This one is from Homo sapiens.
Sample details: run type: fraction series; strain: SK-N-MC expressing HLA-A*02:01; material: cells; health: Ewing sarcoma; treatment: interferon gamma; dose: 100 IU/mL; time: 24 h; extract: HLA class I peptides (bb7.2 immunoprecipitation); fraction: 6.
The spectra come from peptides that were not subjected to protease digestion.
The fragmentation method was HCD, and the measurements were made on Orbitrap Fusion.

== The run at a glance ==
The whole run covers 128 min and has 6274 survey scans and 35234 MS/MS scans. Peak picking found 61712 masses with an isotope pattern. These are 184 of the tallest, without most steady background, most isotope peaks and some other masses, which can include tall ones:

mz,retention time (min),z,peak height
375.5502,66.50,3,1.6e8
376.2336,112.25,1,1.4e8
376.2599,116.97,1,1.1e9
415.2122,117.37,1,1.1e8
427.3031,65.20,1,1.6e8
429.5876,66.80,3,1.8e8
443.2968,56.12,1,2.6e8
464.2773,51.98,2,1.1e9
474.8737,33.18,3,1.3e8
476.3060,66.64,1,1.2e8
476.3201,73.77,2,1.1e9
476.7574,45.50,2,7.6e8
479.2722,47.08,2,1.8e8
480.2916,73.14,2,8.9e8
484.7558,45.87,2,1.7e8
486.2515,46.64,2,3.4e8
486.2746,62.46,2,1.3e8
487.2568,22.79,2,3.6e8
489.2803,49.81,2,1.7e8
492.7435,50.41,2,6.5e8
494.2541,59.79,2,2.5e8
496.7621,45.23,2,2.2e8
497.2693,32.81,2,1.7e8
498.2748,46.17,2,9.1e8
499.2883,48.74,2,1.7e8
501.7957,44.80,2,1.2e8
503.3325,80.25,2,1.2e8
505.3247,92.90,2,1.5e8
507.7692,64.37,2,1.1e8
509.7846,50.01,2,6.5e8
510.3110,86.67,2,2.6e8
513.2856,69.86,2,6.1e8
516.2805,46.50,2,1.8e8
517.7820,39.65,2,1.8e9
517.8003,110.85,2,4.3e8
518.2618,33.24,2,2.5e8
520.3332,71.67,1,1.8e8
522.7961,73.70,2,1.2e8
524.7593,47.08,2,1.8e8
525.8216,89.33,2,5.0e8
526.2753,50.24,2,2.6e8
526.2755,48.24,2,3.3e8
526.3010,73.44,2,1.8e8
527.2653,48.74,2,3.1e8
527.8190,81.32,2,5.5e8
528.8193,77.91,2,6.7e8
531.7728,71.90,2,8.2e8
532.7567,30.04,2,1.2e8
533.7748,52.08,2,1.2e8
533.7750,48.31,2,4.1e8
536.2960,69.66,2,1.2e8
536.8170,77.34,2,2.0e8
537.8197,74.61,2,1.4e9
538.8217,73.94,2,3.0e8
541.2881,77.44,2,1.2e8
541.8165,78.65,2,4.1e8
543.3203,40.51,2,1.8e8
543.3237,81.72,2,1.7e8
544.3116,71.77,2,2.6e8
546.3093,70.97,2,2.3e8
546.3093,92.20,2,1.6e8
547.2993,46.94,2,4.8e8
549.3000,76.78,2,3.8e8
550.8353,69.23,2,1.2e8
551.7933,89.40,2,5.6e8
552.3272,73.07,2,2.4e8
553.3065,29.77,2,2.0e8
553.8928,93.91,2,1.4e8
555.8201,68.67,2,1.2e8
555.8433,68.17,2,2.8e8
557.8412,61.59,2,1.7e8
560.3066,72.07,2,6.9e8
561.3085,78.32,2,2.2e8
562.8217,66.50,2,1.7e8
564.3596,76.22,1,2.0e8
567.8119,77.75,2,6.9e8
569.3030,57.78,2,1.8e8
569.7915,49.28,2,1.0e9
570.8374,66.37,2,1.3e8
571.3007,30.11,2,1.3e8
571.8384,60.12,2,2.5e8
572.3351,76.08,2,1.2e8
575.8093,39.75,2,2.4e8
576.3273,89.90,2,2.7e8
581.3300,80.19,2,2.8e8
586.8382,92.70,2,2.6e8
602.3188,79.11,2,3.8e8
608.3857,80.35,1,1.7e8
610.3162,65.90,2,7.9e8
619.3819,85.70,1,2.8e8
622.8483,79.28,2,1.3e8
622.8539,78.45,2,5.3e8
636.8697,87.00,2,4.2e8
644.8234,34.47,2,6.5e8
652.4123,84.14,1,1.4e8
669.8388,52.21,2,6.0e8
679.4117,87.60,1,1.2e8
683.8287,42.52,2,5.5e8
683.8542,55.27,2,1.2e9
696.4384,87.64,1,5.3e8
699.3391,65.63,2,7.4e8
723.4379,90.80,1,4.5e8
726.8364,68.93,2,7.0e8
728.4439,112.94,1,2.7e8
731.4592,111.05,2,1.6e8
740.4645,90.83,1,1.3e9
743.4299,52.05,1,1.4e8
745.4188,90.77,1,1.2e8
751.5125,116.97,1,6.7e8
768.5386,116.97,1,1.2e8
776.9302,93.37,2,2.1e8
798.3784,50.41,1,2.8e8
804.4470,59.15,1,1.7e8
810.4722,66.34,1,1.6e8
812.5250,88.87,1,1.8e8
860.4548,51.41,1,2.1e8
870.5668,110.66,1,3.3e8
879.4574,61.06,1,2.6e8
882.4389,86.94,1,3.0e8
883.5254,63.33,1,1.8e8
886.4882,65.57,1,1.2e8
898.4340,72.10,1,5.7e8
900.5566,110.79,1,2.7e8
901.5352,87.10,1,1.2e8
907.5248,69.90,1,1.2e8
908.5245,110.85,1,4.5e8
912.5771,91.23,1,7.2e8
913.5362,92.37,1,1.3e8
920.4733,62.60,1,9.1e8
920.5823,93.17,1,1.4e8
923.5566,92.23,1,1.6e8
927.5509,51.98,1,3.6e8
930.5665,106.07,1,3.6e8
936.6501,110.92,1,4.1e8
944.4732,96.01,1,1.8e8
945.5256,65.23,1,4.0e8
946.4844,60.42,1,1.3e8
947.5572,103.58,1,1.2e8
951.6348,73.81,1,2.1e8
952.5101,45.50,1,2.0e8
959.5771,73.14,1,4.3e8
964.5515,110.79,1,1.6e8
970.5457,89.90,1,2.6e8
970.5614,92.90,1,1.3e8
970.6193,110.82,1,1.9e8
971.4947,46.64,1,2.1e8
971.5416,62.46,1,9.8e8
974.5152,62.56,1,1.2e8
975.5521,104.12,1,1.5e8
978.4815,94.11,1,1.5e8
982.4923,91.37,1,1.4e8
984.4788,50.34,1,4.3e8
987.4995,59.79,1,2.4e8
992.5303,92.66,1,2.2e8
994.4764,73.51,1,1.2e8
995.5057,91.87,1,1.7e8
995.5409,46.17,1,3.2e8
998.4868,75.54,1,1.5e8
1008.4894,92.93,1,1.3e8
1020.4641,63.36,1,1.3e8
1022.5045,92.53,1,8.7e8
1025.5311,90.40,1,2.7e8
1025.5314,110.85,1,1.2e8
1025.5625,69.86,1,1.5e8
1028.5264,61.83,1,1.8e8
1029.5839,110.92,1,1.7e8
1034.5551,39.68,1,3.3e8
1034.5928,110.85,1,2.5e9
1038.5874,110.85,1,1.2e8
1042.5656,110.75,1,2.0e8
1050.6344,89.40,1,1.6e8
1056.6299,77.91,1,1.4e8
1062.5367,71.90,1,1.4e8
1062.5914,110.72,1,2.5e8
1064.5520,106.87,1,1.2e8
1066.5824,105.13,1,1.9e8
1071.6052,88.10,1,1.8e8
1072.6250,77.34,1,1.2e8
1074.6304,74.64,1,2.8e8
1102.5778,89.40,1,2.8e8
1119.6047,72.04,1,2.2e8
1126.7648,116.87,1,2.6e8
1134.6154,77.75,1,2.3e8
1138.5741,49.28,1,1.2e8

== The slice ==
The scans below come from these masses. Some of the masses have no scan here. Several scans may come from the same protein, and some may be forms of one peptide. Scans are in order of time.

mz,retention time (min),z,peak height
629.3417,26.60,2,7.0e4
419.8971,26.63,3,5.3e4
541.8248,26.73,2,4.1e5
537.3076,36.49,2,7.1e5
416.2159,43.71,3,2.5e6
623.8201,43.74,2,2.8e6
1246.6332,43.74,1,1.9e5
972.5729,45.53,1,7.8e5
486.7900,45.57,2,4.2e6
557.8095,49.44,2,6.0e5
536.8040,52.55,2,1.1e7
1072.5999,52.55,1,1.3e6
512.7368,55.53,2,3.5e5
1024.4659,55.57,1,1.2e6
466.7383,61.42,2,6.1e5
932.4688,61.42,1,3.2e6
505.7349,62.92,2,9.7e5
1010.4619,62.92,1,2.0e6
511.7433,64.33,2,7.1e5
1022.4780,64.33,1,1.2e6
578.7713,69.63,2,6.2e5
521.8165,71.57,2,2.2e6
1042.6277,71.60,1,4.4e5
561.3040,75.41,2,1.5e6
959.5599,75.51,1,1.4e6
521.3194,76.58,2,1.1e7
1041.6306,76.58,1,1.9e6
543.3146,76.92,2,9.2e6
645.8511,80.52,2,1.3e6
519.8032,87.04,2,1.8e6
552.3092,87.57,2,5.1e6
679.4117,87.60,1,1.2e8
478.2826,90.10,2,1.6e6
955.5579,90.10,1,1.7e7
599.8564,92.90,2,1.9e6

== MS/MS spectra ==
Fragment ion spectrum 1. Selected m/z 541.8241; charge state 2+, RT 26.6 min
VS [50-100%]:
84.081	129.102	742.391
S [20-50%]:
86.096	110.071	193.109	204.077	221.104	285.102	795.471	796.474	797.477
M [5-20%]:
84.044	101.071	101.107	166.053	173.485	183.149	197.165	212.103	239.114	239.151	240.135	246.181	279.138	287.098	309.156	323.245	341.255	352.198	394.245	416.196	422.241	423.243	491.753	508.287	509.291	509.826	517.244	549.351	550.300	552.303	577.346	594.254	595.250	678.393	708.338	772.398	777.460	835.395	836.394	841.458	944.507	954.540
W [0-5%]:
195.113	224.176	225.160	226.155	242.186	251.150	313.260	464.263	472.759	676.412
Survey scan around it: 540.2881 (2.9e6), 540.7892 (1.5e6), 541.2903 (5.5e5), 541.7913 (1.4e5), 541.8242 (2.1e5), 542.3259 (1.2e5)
Labelled peaks:
* 84.081 = imm. K-NH3
* 86.096 = imm. L/I
* 101.107 = a1
* 110.071 = imm. H
* 166.053 = y1
* 224.176 = b2-H2O
* 225.160 = b2-NH3
* 242.186 = b2
* 279.138 = y2
* 313.260 = a3
* 323.245 = b3-H2O
* 341.255 = b3
* 352.198 = y3-CH4SO
* 394.245 = b7-NH3^2+
* 416.196 = y3
* 464.263 = internal-PKTH
* 509.826 = p-CH4SO^2+
* 517.244 = y4
* 577.346 = internal-PKTHL
* 678.393 = y6-CH4SO
* 742.391 = y6
* 777.460 = y7-CH4SO
* 841.458 = y7
* 954.540 = y8
Leading candidate: KLVPKTHLM[+15.9949], 0.99

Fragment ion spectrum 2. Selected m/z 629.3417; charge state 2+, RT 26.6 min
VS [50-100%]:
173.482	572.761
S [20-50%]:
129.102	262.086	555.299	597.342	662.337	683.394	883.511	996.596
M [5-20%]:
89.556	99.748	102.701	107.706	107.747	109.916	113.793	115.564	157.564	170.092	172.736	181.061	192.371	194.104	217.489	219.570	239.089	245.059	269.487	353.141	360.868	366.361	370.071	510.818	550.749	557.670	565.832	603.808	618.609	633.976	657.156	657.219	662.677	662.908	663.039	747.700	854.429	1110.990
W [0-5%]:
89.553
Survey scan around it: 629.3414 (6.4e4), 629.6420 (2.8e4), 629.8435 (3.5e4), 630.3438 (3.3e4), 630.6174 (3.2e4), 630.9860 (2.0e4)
Labelled peaks:
* 245.059 = b2-NH3
* 262.086 = b2
* 555.299 = y5
* 597.342 = p-CH4SO^2+
* 683.394 = y6
* 883.511 = y8
* 996.596 = y9
Leading candidate: NM[+15.9949]LSLKGHRSV, 0.90

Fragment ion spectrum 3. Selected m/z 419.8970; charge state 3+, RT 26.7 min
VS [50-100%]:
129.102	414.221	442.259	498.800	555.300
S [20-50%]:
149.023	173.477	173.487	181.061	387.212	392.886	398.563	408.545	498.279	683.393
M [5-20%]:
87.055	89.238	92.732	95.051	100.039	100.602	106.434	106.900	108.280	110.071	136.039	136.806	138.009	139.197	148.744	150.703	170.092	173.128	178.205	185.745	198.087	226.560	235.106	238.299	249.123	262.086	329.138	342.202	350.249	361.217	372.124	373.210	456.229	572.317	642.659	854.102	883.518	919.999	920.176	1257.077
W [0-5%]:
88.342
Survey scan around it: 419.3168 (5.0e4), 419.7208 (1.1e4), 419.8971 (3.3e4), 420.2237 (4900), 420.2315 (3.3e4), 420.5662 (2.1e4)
The same neutral mass as scan 2, at another charge and at about the same time. Shared peaks include that scan's b2, y5, y6 and y8.
Labelled peaks:
* 87.055 = a1
* 110.071 = imm. H
* 198.087 = b2-CH4SO
* 262.086 = b2
* 342.202 = y6^2+
* 361.217 = y3
* 398.563 = p-CH4SO^3+
* 414.221 = p-NH3^3+
* 442.259 = y8^2+
* 498.279 = y4
* 498.800 = y9^2+
* 555.300 = y5
* 572.317 = y10^2+
* 683.393 = y6
* 883.518 = y8
Leading candidate: NM[+15.9949]LSLKGHRSV, 0.99

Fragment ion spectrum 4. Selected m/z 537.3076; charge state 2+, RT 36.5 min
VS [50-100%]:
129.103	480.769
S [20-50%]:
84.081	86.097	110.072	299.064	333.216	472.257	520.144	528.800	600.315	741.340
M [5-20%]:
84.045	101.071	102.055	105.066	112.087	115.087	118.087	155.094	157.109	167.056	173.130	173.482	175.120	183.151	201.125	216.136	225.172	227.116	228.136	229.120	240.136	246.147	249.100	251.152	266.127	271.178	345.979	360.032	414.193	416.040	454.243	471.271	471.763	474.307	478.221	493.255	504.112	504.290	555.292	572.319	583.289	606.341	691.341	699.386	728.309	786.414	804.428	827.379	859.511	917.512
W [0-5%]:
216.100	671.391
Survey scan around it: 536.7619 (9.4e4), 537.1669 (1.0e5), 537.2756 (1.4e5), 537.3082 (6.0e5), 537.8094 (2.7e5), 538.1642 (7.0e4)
Labelled peaks: none
Leading candidate: unknown

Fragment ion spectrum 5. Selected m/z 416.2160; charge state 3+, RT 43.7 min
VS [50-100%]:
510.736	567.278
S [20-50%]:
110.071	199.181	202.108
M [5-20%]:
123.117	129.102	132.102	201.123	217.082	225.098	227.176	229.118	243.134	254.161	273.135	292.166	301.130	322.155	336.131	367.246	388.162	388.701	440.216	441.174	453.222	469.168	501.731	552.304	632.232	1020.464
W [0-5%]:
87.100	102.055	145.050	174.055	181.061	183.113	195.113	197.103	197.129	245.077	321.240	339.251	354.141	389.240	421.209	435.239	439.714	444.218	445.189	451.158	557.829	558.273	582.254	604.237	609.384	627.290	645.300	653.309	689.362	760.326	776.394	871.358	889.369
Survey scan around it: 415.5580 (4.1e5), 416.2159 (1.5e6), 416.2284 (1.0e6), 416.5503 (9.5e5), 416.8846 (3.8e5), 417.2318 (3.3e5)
Labelled peaks:
* 102.055 = imm. E
* 110.071 = imm. H
* 132.102 = y1
* 197.103 = internal-SH-CO
* 199.181 = a2
* 201.123 = internal-LD-CO
* 217.082 = internal-ES
* 225.098 = internal-SH
* 227.176 = b2
* 229.118 = internal-LD
* 243.134 = y2-H2O
* 245.077 = internal-DE
* 273.135 = internal-HY-CO
* 292.166 = internal-YK
* 301.130 = internal-HY
* 336.131 = internal-ESH-H2O
* 354.141 = internal-ESH
* 388.162 = internal-SHY
* 388.701 = y6^2+
* 389.240 = y3
* 421.209 = internal-YKE
* 444.218 = y7-H2O^2+
* 453.222 = y7^2+
* 469.168 = internal-DESH
* 501.731 = y8-H2O^2+
* 510.736 = y8^2+
* 552.304 = y4
* 558.273 = b5
* 567.278 = y9^2+
* 689.362 = y5
* 776.394 = y6
* 1020.464 = y8
Leading candidate: ILDESHYKEL, 0.99

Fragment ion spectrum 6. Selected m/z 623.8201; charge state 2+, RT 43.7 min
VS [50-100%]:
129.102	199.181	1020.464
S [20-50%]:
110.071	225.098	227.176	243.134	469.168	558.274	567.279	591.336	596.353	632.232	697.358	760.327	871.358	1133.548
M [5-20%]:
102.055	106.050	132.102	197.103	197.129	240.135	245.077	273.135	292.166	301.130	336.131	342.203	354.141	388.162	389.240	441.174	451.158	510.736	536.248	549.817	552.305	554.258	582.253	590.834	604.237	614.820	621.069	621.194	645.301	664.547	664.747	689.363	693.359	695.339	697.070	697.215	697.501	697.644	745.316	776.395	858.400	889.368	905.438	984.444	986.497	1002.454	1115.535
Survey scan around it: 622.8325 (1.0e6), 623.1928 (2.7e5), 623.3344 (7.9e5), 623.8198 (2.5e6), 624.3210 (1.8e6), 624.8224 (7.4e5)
Same neutral mass as scan 5, in a different charge state and at about the same time. The peaks in common include that scan's y1, y3, y4, y5, y6, y8, y8^2+ and y9^2+.
Labelled peaks:
* 102.055 = imm. E
* 110.071 = imm. H
* 132.102 = y1
* 197.103 = internal-SH-CO
* 199.181 = a2
* 225.098 = internal-SH
* 227.176 = b2
* 243.134 = y2-H2O
* 245.077 = internal-DE
* 273.135 = internal-HY-CO
* 292.166 = internal-YK
* 301.130 = internal-HY
* 336.131 = internal-ESH-H2O
* 342.203 = b3
* 354.141 = internal-ESH
* 388.162 = internal-SHY
* 389.240 = y3
* 469.168 = internal-DESH
* 510.736 = y8^2+
* 552.305 = y4
* 558.274 = b5
* 567.279 = y9^2+
* 614.820 = p-H2O^2+
* 689.363 = y5
* 695.339 = b6
* 776.395 = y6
* 858.400 = b7
* 905.438 = y7
* 986.497 = b8
* 1002.454 = y8-H2O
* 1020.464 = y8
* 1115.535 = b9
* 1133.548 = y9
Leading candidate: ILDESHYKEL, 0.99

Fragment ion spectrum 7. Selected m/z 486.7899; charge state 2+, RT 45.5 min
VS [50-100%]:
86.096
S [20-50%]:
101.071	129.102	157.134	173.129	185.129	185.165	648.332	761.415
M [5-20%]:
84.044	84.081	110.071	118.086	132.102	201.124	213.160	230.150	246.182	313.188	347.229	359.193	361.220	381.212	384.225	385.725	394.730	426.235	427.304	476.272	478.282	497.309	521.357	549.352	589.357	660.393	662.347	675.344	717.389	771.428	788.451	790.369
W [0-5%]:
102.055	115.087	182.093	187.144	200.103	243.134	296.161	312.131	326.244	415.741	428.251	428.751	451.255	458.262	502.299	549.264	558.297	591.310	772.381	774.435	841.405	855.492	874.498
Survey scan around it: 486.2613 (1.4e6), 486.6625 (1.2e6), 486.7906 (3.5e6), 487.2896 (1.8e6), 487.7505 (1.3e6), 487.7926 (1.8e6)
Labelled peaks:
* 84.044 = imm. E-H2O
* 84.081 = imm. K-NH3
* 86.096 = imm. L/I
* 101.071 = imm. Q
* 102.055 = imm. E
* 118.086 = y1
* 157.134 = a2
* 185.129 = b2
* 200.103 = internal-QA
* 230.150 = internal-TK
* 243.134 = internal-IE
* 246.182 = y2
* 296.161 = b3-NH3
* 313.188 = b3
* 347.229 = y3
* 359.193 = internal-ETK
* 384.225 = b4
* 385.725 = y7-H2O^2+
* 394.730 = y7^2+
* 428.251 = b8^2+
* 458.262 = y4-H2O
* 476.272 = y4
* 478.282 = p-NH3^2+
* 497.309 = b5
* 589.357 = y5
* 660.393 = y6
* 771.428 = y7-NH3
* 788.451 = y7
* 855.492 = b8
Leading candidate: ALQAIETKV, 0.99

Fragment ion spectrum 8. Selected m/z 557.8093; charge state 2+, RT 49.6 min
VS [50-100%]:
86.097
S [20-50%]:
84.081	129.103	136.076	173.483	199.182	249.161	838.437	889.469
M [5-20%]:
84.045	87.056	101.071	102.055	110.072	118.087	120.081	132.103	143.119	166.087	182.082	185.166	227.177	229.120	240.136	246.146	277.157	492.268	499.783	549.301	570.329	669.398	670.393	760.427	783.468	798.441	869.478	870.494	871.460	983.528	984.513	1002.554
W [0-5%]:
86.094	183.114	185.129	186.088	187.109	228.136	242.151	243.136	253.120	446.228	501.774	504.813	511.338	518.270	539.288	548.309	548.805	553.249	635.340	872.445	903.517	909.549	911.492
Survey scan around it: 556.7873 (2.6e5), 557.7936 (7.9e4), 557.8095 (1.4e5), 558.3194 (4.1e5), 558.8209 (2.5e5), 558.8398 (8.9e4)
Labelled peaks:
* 84.045 = imm. E-H2O
* 84.081 = imm. K-NH3
* 86.097 = imm. L/I
* 87.056 = imm. N
* 101.071 = imm. Q
* 102.055 = imm. E
* 132.103 = y1
* 228.136 = y2-H2O
* 229.120 = y2-NH3
* 246.146 = y2
* 277.157 = b5-NH3^2+
* 446.228 = y4
* 492.268 = b9^2+
* 548.805 = p-H2O^2+
* 549.301 = p-NH3^2+
* 570.329 = b5
* 669.398 = b6
* 798.441 = b7
* 869.478 = b8
* 983.528 = b9
Leading candidate: KLQEAVEANL, 0.99
Probably mixed in: ILEEKGLSQV, charge 2, m/z 558.32; its peaks: y1 118.087, b2 227.177, y7 760.427, b7 783.468, b8 870.494, y8 889.469, y9 1002.554

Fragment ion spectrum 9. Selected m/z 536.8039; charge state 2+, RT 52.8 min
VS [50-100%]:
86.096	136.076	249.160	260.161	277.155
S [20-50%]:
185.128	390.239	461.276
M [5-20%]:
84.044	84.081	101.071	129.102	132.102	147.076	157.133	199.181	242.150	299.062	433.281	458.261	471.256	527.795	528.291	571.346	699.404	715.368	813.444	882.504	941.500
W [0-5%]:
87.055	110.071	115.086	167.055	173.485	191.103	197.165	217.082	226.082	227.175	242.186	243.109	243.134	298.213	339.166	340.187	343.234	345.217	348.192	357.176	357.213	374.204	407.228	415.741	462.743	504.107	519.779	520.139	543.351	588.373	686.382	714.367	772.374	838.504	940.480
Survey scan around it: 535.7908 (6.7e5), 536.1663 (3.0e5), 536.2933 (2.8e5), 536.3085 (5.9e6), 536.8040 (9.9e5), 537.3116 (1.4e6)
Labelled peaks:
* 84.044 = imm. Q-NH3
* 84.081 = imm. K-NH3
* 86.096 = imm. L/I
* 87.055 = imm. N
* 101.071 = imm. Q
* 132.102 = y1
* 242.150 = y2-H2O
* 242.186 = b2
* 243.134 = y2-NH3
* 260.161 = y2
* 343.234 = b3
* 357.176 = y3-NH3
* 374.204 = y3
* 407.228 = b7^2+
* 458.261 = b4
* 462.743 = b8-NH3^2+
* 471.256 = b8^2+
* 527.795 = p-H2O^2+
* 528.291 = p-NH3^2+
* 543.351 = a5
* 571.346 = b5
* 699.404 = b6
* 813.444 = b7
* 941.500 = b8
Leading candidate: KITDLQNQL, 0.99

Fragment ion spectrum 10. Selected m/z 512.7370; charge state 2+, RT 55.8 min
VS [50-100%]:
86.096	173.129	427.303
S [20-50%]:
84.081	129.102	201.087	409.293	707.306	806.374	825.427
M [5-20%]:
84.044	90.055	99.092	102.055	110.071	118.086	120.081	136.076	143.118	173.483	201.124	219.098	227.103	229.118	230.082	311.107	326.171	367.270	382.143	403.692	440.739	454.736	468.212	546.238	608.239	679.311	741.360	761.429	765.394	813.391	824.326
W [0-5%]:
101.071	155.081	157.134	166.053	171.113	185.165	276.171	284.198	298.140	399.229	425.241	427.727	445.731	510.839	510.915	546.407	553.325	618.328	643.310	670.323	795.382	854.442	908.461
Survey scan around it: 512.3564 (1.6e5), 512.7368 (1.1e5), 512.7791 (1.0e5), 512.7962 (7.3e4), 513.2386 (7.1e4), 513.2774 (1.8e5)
Labelled peaks:
* 84.044 = imm. E-H2O
* 90.055 = y1
* 102.055 = imm. E
* 136.076 = imm. Y
* 201.087 = y2-H2O
* 219.098 = y2
* 311.107 = b2
* 382.143 = b3
* 608.239 = b5
* 643.310 = b6-CH4SO
* 679.311 = a6
* 707.306 = b6
* 806.374 = b7
Leading candidate: YM[+15.9949]APEVVEA, 0.99

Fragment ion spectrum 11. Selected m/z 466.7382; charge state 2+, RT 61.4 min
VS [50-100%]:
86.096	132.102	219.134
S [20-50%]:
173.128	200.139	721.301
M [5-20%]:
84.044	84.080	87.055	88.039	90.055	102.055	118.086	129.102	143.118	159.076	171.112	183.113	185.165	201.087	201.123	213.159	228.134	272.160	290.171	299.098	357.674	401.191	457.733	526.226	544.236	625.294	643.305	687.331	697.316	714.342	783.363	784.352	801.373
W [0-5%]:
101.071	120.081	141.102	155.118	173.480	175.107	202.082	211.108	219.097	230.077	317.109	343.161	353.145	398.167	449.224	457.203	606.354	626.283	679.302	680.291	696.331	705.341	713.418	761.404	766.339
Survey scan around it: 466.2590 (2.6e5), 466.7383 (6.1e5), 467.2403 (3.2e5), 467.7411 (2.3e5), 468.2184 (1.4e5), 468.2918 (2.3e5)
Labelled peaks:
* 86.096 = imm. L/I
* 87.055 = a1
* 88.039 = imm. D
* 132.102 = y1
* 143.118 = internal-VA-CO
* 159.076 = internal-AS
* 171.112 = internal-VA
* 200.139 = a2
* 201.123 = y2-H2O
* 202.082 = internal-NS
* 211.108 = b2-NH3
* 219.134 = y2
* 228.134 = b2
* 230.077 = internal-DN
* 272.160 = y3-H2O
* 290.171 = y3
* 299.098 = internal-DNS-H2O
* 317.109 = internal-DNS
* 343.161 = b3
* 457.203 = b4
* 457.733 = p-H2O^2+
* 526.226 = b5-H2O
* 544.236 = b5
* 625.294 = b6-H2O
* 626.283 = b6-NH3
* 643.305 = b6
* 687.331 = y7-H2O
* 696.331 = b7-H2O
* 697.316 = b7-NH3
* 705.341 = y7
* 714.342 = b7
* 783.363 = b8-H2O
* 784.352 = b8-NH3
* 801.373 = b8
Leading candidate: NLDNSVASI, 0.99

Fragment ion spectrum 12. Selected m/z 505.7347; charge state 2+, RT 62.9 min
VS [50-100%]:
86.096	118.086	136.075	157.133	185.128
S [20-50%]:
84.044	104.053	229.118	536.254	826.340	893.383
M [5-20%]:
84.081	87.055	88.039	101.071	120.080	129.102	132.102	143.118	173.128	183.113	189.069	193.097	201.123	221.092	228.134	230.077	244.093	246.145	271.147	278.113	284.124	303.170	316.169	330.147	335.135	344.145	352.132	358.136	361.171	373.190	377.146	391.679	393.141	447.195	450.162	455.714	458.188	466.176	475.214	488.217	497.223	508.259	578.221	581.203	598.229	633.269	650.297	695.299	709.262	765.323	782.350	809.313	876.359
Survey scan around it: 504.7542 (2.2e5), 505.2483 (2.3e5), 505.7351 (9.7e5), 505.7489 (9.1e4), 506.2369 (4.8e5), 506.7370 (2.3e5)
Labelled peaks:
* 84.044 = imm. Q-NH3
* 86.096 = imm. L/I
* 87.055 = imm. N
* 88.039 = imm. D
* 101.071 = imm. Q
* 104.053 = imm. M
* 118.086 = y1
* 136.075 = imm. Y
* 157.133 = a2
* 185.128 = b2
* 189.069 = internal-MG
* 193.097 = internal-GY-CO
* 221.092 = internal-GY
* 228.134 = y2-H2O
* 229.118 = y2-NH3
* 230.077 = internal-ND
* 244.093 = internal-DQ
* 246.145 = y2
* 278.113 = internal-YN
* 316.169 = b3
* 335.135 = internal-GYN
* 344.145 = y3-NH3
* 352.132 = internal-MGY
* 358.136 = internal-NDQ
* 361.171 = y3
* 373.190 = b4
* 393.141 = internal-YND
* 450.162 = internal-GYND
* 458.188 = y4-NH3
* 466.176 = internal-MGYN
* 475.214 = y4
* 497.223 = p-NH3^2+
* 508.259 = a5
* 536.254 = b5
* 633.269 = b6-NH3
* 650.297 = b6
* 695.299 = y6
* 765.323 = b7
* 809.313 = y7-NH3
* 826.340 = y7
* 876.359 = b8-NH3
* 893.383 = b8
Leading candidate: ALMGYNDQV, 0.99

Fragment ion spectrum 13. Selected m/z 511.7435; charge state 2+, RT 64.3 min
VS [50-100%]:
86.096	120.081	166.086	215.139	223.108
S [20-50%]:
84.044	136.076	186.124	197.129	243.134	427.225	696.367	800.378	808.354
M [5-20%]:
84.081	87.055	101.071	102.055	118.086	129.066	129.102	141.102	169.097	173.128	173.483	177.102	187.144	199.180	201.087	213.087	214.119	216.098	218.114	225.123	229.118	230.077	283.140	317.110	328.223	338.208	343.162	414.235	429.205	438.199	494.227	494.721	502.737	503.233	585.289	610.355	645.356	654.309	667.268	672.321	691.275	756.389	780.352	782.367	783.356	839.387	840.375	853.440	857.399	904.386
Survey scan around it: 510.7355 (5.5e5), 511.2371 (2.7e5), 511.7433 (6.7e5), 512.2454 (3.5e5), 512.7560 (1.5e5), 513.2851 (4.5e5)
Labelled peaks:
* 84.044 = imm. E-H2O
* 86.096 = imm. L/I
* 87.055 = imm. N
* 101.071 = imm. Q
* 102.055 = a1
* 120.081 = imm. F
* 166.086 = y1
* 215.139 = a2
* 216.098 = internal-SQ
* 223.108 = y2
* 225.123 = b2-H2O
* 229.118 = internal-ID
* 230.077 = internal-DN
* 243.134 = b2
* 317.110 = internal-DNS
* 328.223 = a3
* 338.208 = b3-H2O
* 343.162 = internal-IDN
* 438.199 = y4
* 502.737 = p-H2O^2+
* 503.233 = p-NH3^2+
* 585.289 = b5
* 654.309 = b6-H2O
* 667.268 = y6
* 672.321 = b6
* 780.352 = y7
* 782.367 = b7-H2O
* 783.356 = b7-NH3
* 800.378 = b7
* 839.387 = b8-H2O
* 840.375 = b8-NH3
* 857.399 = b8
Leading candidate: EIIDNSQGF, 0.99

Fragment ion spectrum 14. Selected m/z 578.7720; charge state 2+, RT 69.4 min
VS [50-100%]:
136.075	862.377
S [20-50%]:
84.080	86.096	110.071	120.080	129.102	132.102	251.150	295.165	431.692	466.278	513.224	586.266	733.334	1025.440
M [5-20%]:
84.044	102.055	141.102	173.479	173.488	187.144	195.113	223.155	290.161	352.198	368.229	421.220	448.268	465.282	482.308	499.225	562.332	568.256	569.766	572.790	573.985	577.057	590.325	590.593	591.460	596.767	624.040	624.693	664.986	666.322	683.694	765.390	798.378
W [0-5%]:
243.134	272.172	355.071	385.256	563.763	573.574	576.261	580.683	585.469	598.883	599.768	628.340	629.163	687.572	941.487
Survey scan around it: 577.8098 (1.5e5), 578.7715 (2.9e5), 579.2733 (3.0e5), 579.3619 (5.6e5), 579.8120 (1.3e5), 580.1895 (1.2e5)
Labelled peaks:
* 84.044 = imm. E-H2O
* 86.096 = imm. L/I
* 102.055 = imm. E
* 110.071 = imm. H
* 120.080 = imm. F
* 132.102 = y1
* 136.075 = imm. Y
* 223.155 = a2
* 251.150 = b2
* 295.165 = y2
* 352.198 = b3
* 421.220 = b4-H2O
* 431.692 = b7^2+
* 513.224 = b8^2+
* 568.256 = b5-H2O
* 569.766 = p-H2O^2+
* 586.266 = b5
* 733.334 = b6
* 798.378 = b7-CH4SO
* 862.377 = b7
* 1025.440 = b8
Leading candidate: HLTSM[+15.9949]FEYL, 0.99

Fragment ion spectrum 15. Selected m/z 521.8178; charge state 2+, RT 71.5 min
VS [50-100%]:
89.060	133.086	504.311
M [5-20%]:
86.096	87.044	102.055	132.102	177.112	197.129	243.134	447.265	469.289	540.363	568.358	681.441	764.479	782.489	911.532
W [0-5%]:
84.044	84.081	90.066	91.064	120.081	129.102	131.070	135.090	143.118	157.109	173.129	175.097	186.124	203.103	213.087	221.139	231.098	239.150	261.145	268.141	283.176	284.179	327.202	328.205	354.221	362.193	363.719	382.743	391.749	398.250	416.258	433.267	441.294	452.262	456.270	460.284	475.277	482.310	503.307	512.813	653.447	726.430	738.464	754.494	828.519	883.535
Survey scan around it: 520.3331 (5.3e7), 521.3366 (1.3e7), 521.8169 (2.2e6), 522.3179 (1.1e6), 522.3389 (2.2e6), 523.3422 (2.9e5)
Labelled peaks:
* 84.044 = imm. E-H2O
* 86.096 = imm. L/I
* 102.055 = imm. E
* 132.102 = y1
* 243.134 = y2-H2O
* 261.145 = y2
* 268.141 = b2-NH3
* 362.193 = y3
* 382.743 = b7-H2O^2+
* 391.749 = b7^2+
* 398.250 = b3
* 441.294 = a4
* 447.265 = b8-H2O^2+
* 452.262 = b4-NH3
* 456.270 = b8^2+
* 469.289 = b4
* 475.277 = y4
* 512.813 = p-H2O^2+
* 540.363 = a5
* 568.358 = b5
* 653.447 = a6
* 681.441 = b6
* 754.494 = a7
* 764.479 = b7-H2O
* 782.489 = b7
* 883.535 = a8
* 911.532 = b8
Leading candidate: RQLAVLTEL, 0.99

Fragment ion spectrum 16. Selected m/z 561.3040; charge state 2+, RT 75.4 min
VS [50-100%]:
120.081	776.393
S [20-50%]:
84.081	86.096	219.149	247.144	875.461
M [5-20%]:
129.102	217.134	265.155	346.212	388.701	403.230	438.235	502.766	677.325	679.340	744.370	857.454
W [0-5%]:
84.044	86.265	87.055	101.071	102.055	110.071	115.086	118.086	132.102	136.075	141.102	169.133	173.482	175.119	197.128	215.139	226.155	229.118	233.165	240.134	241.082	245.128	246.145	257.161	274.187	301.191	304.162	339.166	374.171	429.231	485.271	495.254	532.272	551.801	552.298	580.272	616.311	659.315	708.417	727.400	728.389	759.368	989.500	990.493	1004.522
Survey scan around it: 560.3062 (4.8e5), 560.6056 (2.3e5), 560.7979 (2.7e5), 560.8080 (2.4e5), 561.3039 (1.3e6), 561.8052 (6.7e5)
Labelled peaks:
* 84.044 = imm. E-H2O
* 102.055 = imm. E
* 118.086 = y1
* 120.081 = imm. F
* 169.133 = internal-VP-CO
* 197.128 = internal-VP
* 217.134 = internal-PF-CO
* 219.149 = a2
* 245.128 = internal-PF
* 247.144 = b2
* 257.161 = y2-NH3
* 274.187 = y2
* 346.212 = b3
* 374.171 = internal-PFE
* 388.701 = y6^2+
* 403.230 = y3
* 429.231 = y7-H2O^2+
* 438.235 = y7^2+
* 502.766 = b8^2+
* 532.272 = y4
* 552.298 = p-H2O^2+
* 659.315 = internal-PFEER
* 679.340 = y5
* 759.368 = y6-NH3
* 776.393 = y6
* 857.454 = y7-H2O
* 875.461 = y7
* 1004.522 = b8
Leading candidate: FVVPFEERV, 0.99

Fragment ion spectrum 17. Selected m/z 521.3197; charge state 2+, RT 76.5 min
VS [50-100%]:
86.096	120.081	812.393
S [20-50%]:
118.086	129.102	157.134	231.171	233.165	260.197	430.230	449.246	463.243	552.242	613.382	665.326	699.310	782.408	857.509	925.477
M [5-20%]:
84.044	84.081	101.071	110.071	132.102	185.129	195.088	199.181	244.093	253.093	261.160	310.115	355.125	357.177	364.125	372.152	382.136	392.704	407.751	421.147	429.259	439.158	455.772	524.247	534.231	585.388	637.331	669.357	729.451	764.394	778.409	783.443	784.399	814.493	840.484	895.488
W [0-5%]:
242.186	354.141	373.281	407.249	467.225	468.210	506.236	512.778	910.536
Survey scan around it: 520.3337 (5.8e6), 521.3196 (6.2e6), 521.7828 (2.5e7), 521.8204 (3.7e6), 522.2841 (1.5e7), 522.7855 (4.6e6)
Labelled peaks:
* 84.044 = imm. Q-NH3
* 84.081 = imm. K-NH3
* 86.096 = imm. L/I
* 101.071 = imm. Q
* 132.102 = y1
* 157.134 = a2
* 185.129 = b2
* 242.186 = y2-H2O
* 260.197 = y2
* 357.177 = internal-LQD
* 372.152 = internal-QDQ
* 373.281 = y3
* 429.259 = y7^2+
* 455.772 = b8^2+
* 669.357 = b6
* 729.451 = y6
* 840.484 = y7-NH3
* 857.509 = y7
* 910.536 = b8
Leading candidate: ALQDQLLKL, 0.98
Probably mixed in: FLEDHGLLV, charge 2, m/z 521.78; its peaks: y1 118.086, y2 231.171, b2 261.160, b6 699.310, y7 782.408, b7 812.393, y8 895.488, b8 925.477

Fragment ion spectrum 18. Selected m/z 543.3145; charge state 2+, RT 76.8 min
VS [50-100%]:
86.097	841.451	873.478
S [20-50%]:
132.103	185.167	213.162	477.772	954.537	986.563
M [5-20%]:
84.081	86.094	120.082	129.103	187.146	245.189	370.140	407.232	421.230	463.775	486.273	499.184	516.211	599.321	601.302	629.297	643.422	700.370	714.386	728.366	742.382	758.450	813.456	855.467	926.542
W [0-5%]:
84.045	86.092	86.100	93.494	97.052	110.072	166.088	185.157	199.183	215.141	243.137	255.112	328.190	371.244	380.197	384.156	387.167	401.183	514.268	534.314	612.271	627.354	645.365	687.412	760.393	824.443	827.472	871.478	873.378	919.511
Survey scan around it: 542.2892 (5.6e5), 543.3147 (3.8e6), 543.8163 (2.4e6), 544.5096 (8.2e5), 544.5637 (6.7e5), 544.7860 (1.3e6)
Labelled peaks:
* 84.045 = imm. E-H2O
* 86.097 = imm. L/I
* 132.103 = y1
* 185.167 = a2
* 213.162 = b2
* 215.141 = internal-EL-CO
* 243.137 = internal-EL
* 245.189 = y2
* 328.190 = b3
* 387.167 = internal-DDR
* 401.183 = internal-DRE
* 421.230 = b7^2+
* 477.772 = b8^2+
* 514.268 = internal-DREL
* 516.211 = internal-DDRE
* 534.314 = p-H2O^2+
* 599.321 = b5
* 643.422 = y5
* 700.370 = a6
* 728.366 = b6
* 758.450 = y6
* 813.456 = a7
* 841.451 = b7
* 855.467 = y7-H2O
* 873.478 = y7
* 926.542 = a8
* 954.537 = b8
* 986.563 = y8
Leading candidate: VLDDRELLL, 0.99

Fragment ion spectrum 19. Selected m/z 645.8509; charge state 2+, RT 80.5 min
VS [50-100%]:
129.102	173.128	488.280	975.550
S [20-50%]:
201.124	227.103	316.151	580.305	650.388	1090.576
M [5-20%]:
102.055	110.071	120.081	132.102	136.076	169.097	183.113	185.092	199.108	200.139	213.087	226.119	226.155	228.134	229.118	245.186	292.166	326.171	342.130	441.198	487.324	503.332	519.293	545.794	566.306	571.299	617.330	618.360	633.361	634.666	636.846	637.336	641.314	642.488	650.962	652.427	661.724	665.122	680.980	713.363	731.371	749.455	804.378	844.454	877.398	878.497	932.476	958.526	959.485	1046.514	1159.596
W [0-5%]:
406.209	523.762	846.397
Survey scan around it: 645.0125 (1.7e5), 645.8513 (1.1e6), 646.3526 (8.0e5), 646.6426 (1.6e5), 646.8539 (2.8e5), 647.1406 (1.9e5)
Labelled peaks:
* 102.055 = imm. E
* 132.102 = y1
* 136.076 = imm. Y
* 173.128 = a2
* 183.113 = b2-H2O
* 185.092 = internal-DP-CO
* 199.108 = internal-PE-CO
* 200.139 = internal-NL-CO
* 201.124 = b2
* 213.087 = internal-DP
* 227.103 = internal-PE
* 228.134 = internal-NL
* 229.118 = internal-LD
* 245.186 = y2
* 292.166 = internal-YK
* 316.151 = b3
* 326.171 = internal-LDP
* 342.130 = internal-DPE
* 406.209 = internal-YKN
* 441.198 = internal-DPEV
* 487.324 = y4
* 488.280 = y8^2+
* 519.293 = internal-YKNL
* 523.762 = b9^2+
* 545.794 = y9^2+
* 571.299 = b10-H2O^2+
* 580.305 = b10^2+
* 617.330 = internal-PEVYK
* 633.361 = y5-NH3
* 636.846 = p-H2O^2+
* 637.336 = p-NH3^2+
* 641.314 = b6
* 650.388 = y5
* 731.371 = internal-PEVYKN
* 749.455 = y6
* 804.378 = b7
* 878.497 = y7
* 932.476 = b8
* 958.526 = y8-NH3
* 975.550 = y8
* 1046.514 = b9
* 1090.576 = y9
* 1159.596 = b10
Leading candidate: SLDPEVYKNLL, 0.99

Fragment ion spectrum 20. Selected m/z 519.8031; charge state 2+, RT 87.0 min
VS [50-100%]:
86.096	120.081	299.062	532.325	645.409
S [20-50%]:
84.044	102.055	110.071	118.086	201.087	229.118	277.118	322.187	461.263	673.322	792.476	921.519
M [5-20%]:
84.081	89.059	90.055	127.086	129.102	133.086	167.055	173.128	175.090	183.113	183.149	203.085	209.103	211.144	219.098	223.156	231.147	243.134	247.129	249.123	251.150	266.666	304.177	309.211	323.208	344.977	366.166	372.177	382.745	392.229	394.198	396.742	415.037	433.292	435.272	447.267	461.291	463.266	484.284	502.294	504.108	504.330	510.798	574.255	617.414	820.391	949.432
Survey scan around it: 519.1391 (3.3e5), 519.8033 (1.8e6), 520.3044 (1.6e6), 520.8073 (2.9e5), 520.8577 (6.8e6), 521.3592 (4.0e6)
Labelled peaks:
* 84.044 = imm. E-H2O
* 86.096 = imm. L/I
* 102.055 = imm. E
* 110.071 = imm. H
* 118.086 = y1
* 120.081 = imm. F
* 183.149 = a2
* 209.103 = internal-HA
* 211.144 = b2
* 223.156 = internal-LH-CO
* 229.118 = y2-H2O
* 231.147 = b4^2+
* 247.129 = y2
* 249.123 = internal-FE-CO
* 251.150 = internal-LH
* 266.666 = b5^2+
* 277.118 = internal-FE
* 322.187 = internal-LHA
* 323.208 = b6^2+
* 394.198 = y3
* 396.742 = b7^2+
* 433.292 = a4
* 435.272 = internal-LLHA
* 461.263 = b8^2+
* 461.291 = b4
* 504.330 = a5
* 510.798 = p-H2O^2+
* 532.325 = b5
* 617.414 = a6
* 645.409 = b6
* 792.476 = b7
* 921.519 = b8
Leading candidate: PLLHAIFEV, 0.99

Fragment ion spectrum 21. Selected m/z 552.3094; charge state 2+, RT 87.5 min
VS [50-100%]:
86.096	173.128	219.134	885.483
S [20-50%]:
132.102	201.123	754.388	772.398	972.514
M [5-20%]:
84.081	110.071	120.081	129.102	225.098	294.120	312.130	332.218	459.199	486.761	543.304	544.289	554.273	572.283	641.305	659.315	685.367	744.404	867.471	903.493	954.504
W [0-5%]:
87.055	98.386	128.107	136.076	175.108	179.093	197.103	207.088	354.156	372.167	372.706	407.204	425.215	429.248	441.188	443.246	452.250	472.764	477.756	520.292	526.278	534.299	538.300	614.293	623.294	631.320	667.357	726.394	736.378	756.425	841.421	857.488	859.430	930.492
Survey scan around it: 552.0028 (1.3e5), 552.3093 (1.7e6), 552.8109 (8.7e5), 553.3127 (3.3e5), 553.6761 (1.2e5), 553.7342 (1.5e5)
Labelled peaks:
* 86.096 = imm. L/I
* 110.071 = imm. H
* 120.081 = imm. F
* 132.102 = y1
* 173.128 = a2
* 197.103 = internal-SH-CO
* 201.123 = b2
* 207.088 = internal-SH-H2O
* 219.134 = y2
* 225.098 = internal-SH
* 294.120 = internal-SHS-H2O
* 312.130 = internal-SHS
* 332.218 = y3
* 354.156 = internal-FSH-H2O
* 372.167 = internal-FSH
* 425.215 = internal-SHSL
* 443.246 = b8^2+
* 452.250 = y8^2+
* 459.199 = internal-FSHS
* 477.756 = b9-H2O^2+
* 486.761 = b9^2+
* 543.304 = p-H2O^2+
* 544.289 = a5
* 554.273 = b5-H2O
* 572.283 = b5
* 631.320 = a6
* 641.305 = b6-H2O
* 659.315 = b6
* 744.404 = a7
* 754.388 = b7-H2O
* 756.425 = y7
* 772.398 = b7
* 857.488 = a8
* 867.471 = b8-H2O
* 885.483 = b8
* 903.493 = y8
* 954.504 = b9-H2O
* 972.514 = b9
Leading candidate: SLFSHSLISI, 0.99

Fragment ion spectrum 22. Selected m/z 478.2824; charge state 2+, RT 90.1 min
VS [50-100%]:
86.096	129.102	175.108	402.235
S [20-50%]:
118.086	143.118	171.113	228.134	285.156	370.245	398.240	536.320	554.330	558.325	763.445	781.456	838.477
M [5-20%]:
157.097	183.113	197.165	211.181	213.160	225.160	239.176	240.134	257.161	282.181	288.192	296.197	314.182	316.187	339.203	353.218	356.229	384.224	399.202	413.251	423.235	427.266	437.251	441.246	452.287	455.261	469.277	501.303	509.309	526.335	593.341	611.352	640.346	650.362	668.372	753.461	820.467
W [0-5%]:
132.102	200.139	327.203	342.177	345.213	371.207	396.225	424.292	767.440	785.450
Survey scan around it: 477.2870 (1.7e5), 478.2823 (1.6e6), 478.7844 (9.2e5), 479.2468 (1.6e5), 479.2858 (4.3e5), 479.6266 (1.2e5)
Labelled peaks:
* 86.096 = imm. L/I
* 118.086 = y1
* 143.118 = a2
* 157.097 = y2-H2O
* 171.113 = b2
* 175.108 = y2
* 200.139 = a3
* 228.134 = b3
* 257.161 = a4
* 285.156 = b4
* 288.192 = y3
* 327.203 = y4-H2O
* 345.213 = y4
* 370.245 = a5
* 398.240 = b5
* 402.235 = y5
* 427.266 = a6
* 437.251 = b6-H2O
* 455.261 = b6
* 469.277 = p-H2O^2+
* 501.303 = y6
* 526.335 = a7
* 536.320 = b7-H2O
* 554.330 = b7
* 558.325 = y7
* 593.341 = b8-H2O
* 611.352 = b8
* 650.362 = b9-H2O
* 668.372 = b9
* 753.461 = a10
* 763.445 = b10-H2O
* 781.456 = b10
* 785.450 = y10
* 820.467 = b11-H2O
* 838.477 = b11
Leading candidate: GLGGLGVGGLGV, 0.99

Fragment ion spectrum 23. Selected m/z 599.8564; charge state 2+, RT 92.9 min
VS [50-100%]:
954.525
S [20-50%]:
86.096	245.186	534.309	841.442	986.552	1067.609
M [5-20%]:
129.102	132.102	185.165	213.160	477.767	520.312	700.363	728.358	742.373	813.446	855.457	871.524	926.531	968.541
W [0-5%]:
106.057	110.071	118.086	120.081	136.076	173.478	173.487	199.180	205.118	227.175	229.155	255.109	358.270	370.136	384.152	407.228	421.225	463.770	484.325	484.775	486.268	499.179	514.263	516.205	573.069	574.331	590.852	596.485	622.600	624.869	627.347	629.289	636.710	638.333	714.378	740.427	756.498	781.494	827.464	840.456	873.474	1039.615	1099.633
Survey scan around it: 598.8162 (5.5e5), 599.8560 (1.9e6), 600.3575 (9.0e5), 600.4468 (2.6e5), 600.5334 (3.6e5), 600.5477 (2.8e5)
Compared with scan 18, this peptide measures about 113.08 Da heavier. The peaks in common include scan 18's b2, b6, b7, b7^2+, b8, b8^2+, y1 and y2. Shifted by that mass: that scan's y5 to 756.498 (y6 here), y6 to 871.524 (y7 here), y7 to 986.552 (y8 here), y8 to 1099.633 (y9 here).
Labelled peaks:
* 86.096 = imm. L/I
* 132.102 = y1
* 185.165 = a2
* 213.160 = b2
* 227.175 = y2-H2O
* 245.186 = y2
* 358.270 = y3
* 421.225 = b7^2+
* 477.767 = b8^2+
* 484.775 = y8-H2O^2+
* 514.263 = internal-DREL
* 516.205 = internal-DDRE
* 534.309 = b9^2+
* 590.852 = p-H2O^2+
* 700.363 = a6
* 728.358 = b6
* 756.498 = y6
* 813.446 = a7
* 841.442 = b7
* 871.524 = y7
* 926.531 = a8
* 954.525 = b8
* 968.541 = y8-H2O
* 986.552 = y8
* 1039.615 = a9
* 1067.609 = b9
* 1099.633 = y9
Leading candidate: VLDDRELLLL, 0.99

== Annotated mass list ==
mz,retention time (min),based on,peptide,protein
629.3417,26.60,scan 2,NM[+15.9949]LSLKGHRSV,PSAT1
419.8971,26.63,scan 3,NM[+15.9949]LSLKGHRSV,PSAT1
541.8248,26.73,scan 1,KLVPKTHLM[+15.9949],CKS1B
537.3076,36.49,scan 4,unknown,-
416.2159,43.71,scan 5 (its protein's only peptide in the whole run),ILDESHYKEL,GTF2H2C (or a close relative) (rests on one peptide)
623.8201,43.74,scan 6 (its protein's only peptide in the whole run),ILDESHYKEL,GTF2H2C (or a close relative) (rests on one peptide)
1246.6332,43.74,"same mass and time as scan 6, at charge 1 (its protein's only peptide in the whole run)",ILDESHYKEL,GTF2H2C (or a close relative) (rests on one peptide)
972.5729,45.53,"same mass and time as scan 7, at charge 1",ALQAIETKV,XPOT
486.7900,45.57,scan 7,ALQAIETKV,XPOT
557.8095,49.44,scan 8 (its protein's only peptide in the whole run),KLQEAVEANL,RWDD4 (rests on one peptide)
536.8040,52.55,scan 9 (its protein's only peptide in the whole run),KITDLQNQL,HMMR (rests on one peptide)
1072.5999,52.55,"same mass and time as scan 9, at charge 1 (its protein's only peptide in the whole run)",KITDLQNQL,HMMR (rests on one peptide)
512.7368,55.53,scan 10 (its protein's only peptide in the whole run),YM[+15.9949]APEVVEA,MKNK2 (rests on one peptide)
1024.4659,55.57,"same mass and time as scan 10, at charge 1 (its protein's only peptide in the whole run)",YM[+15.9949]APEVVEA,MKNK2 (rests on one peptide)
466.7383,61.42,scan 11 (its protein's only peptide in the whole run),NLDNSVASI,COP1 (rests on one peptide)
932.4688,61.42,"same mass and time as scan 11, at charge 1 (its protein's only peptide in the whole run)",NLDNSVASI,COP1 (rests on one peptide)
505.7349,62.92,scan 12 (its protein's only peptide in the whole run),ALMGYNDQV,MFN2 (rests on one peptide)
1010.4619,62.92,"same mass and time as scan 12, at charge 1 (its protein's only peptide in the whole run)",ALMGYNDQV,MFN2 (rests on one peptide)
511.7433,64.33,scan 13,EIIDNSQGF,PSAT1
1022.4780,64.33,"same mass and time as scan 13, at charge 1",EIIDNSQGF,PSAT1
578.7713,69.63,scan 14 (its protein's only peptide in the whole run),HLTSM[+15.9949]FEYL,CDK9 (rests on one peptide)
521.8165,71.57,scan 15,RQLAVLTEL,UBE3C
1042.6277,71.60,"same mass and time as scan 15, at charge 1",RQLAVLTEL,UBE3C
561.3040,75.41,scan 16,FVVPFEERV,UBE3C
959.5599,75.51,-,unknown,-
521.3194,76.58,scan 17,ALQDQLLKL,TRIP11
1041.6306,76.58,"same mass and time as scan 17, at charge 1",ALQDQLLKL,TRIP11
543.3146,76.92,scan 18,VLDDRELLL,PASK
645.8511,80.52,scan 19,SLDPEVYKNLL,UBE3C
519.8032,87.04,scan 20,PLLHAIFEV,XPOT
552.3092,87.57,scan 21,SLFSHSLISI,UBE3C
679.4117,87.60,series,"likely a PEG-type polymer or detergent, one of a series with steps of C2H4O",-
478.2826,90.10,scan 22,GLGGLGVGGLGV,ELN
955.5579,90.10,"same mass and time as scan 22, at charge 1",GLGGLGVGGLGV,ELN
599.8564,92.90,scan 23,VLDDRELLLL,PASK

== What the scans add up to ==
- Scans 2, 3 and 13: 2 peptides of Phosphoserine aminotransferase (PSAT1, Q9Y617). These scans cover residues 280-288 and 328-338 of its 370 residues.
- Scans 7 and 20: 2 peptides of Exportin-T (XPOT, O43592). These scans cover residues 321-329 and 767-775 of its 962 residues.
- Scans 15, 16, 19 and 21: 4 peptides of Ubiquitin-protein ligase E3C (UBE3C, Q15386). These scans cover residues 505-514, 681-689, 691-699 and 861-871 of its 1083 residues.
- Scans 18 and 23: 2 peptides of PAS domain-containing serine/threonine-protein kinase (PASK, Q96RG2). These scans cover residues 791-800 of its 1323 residues.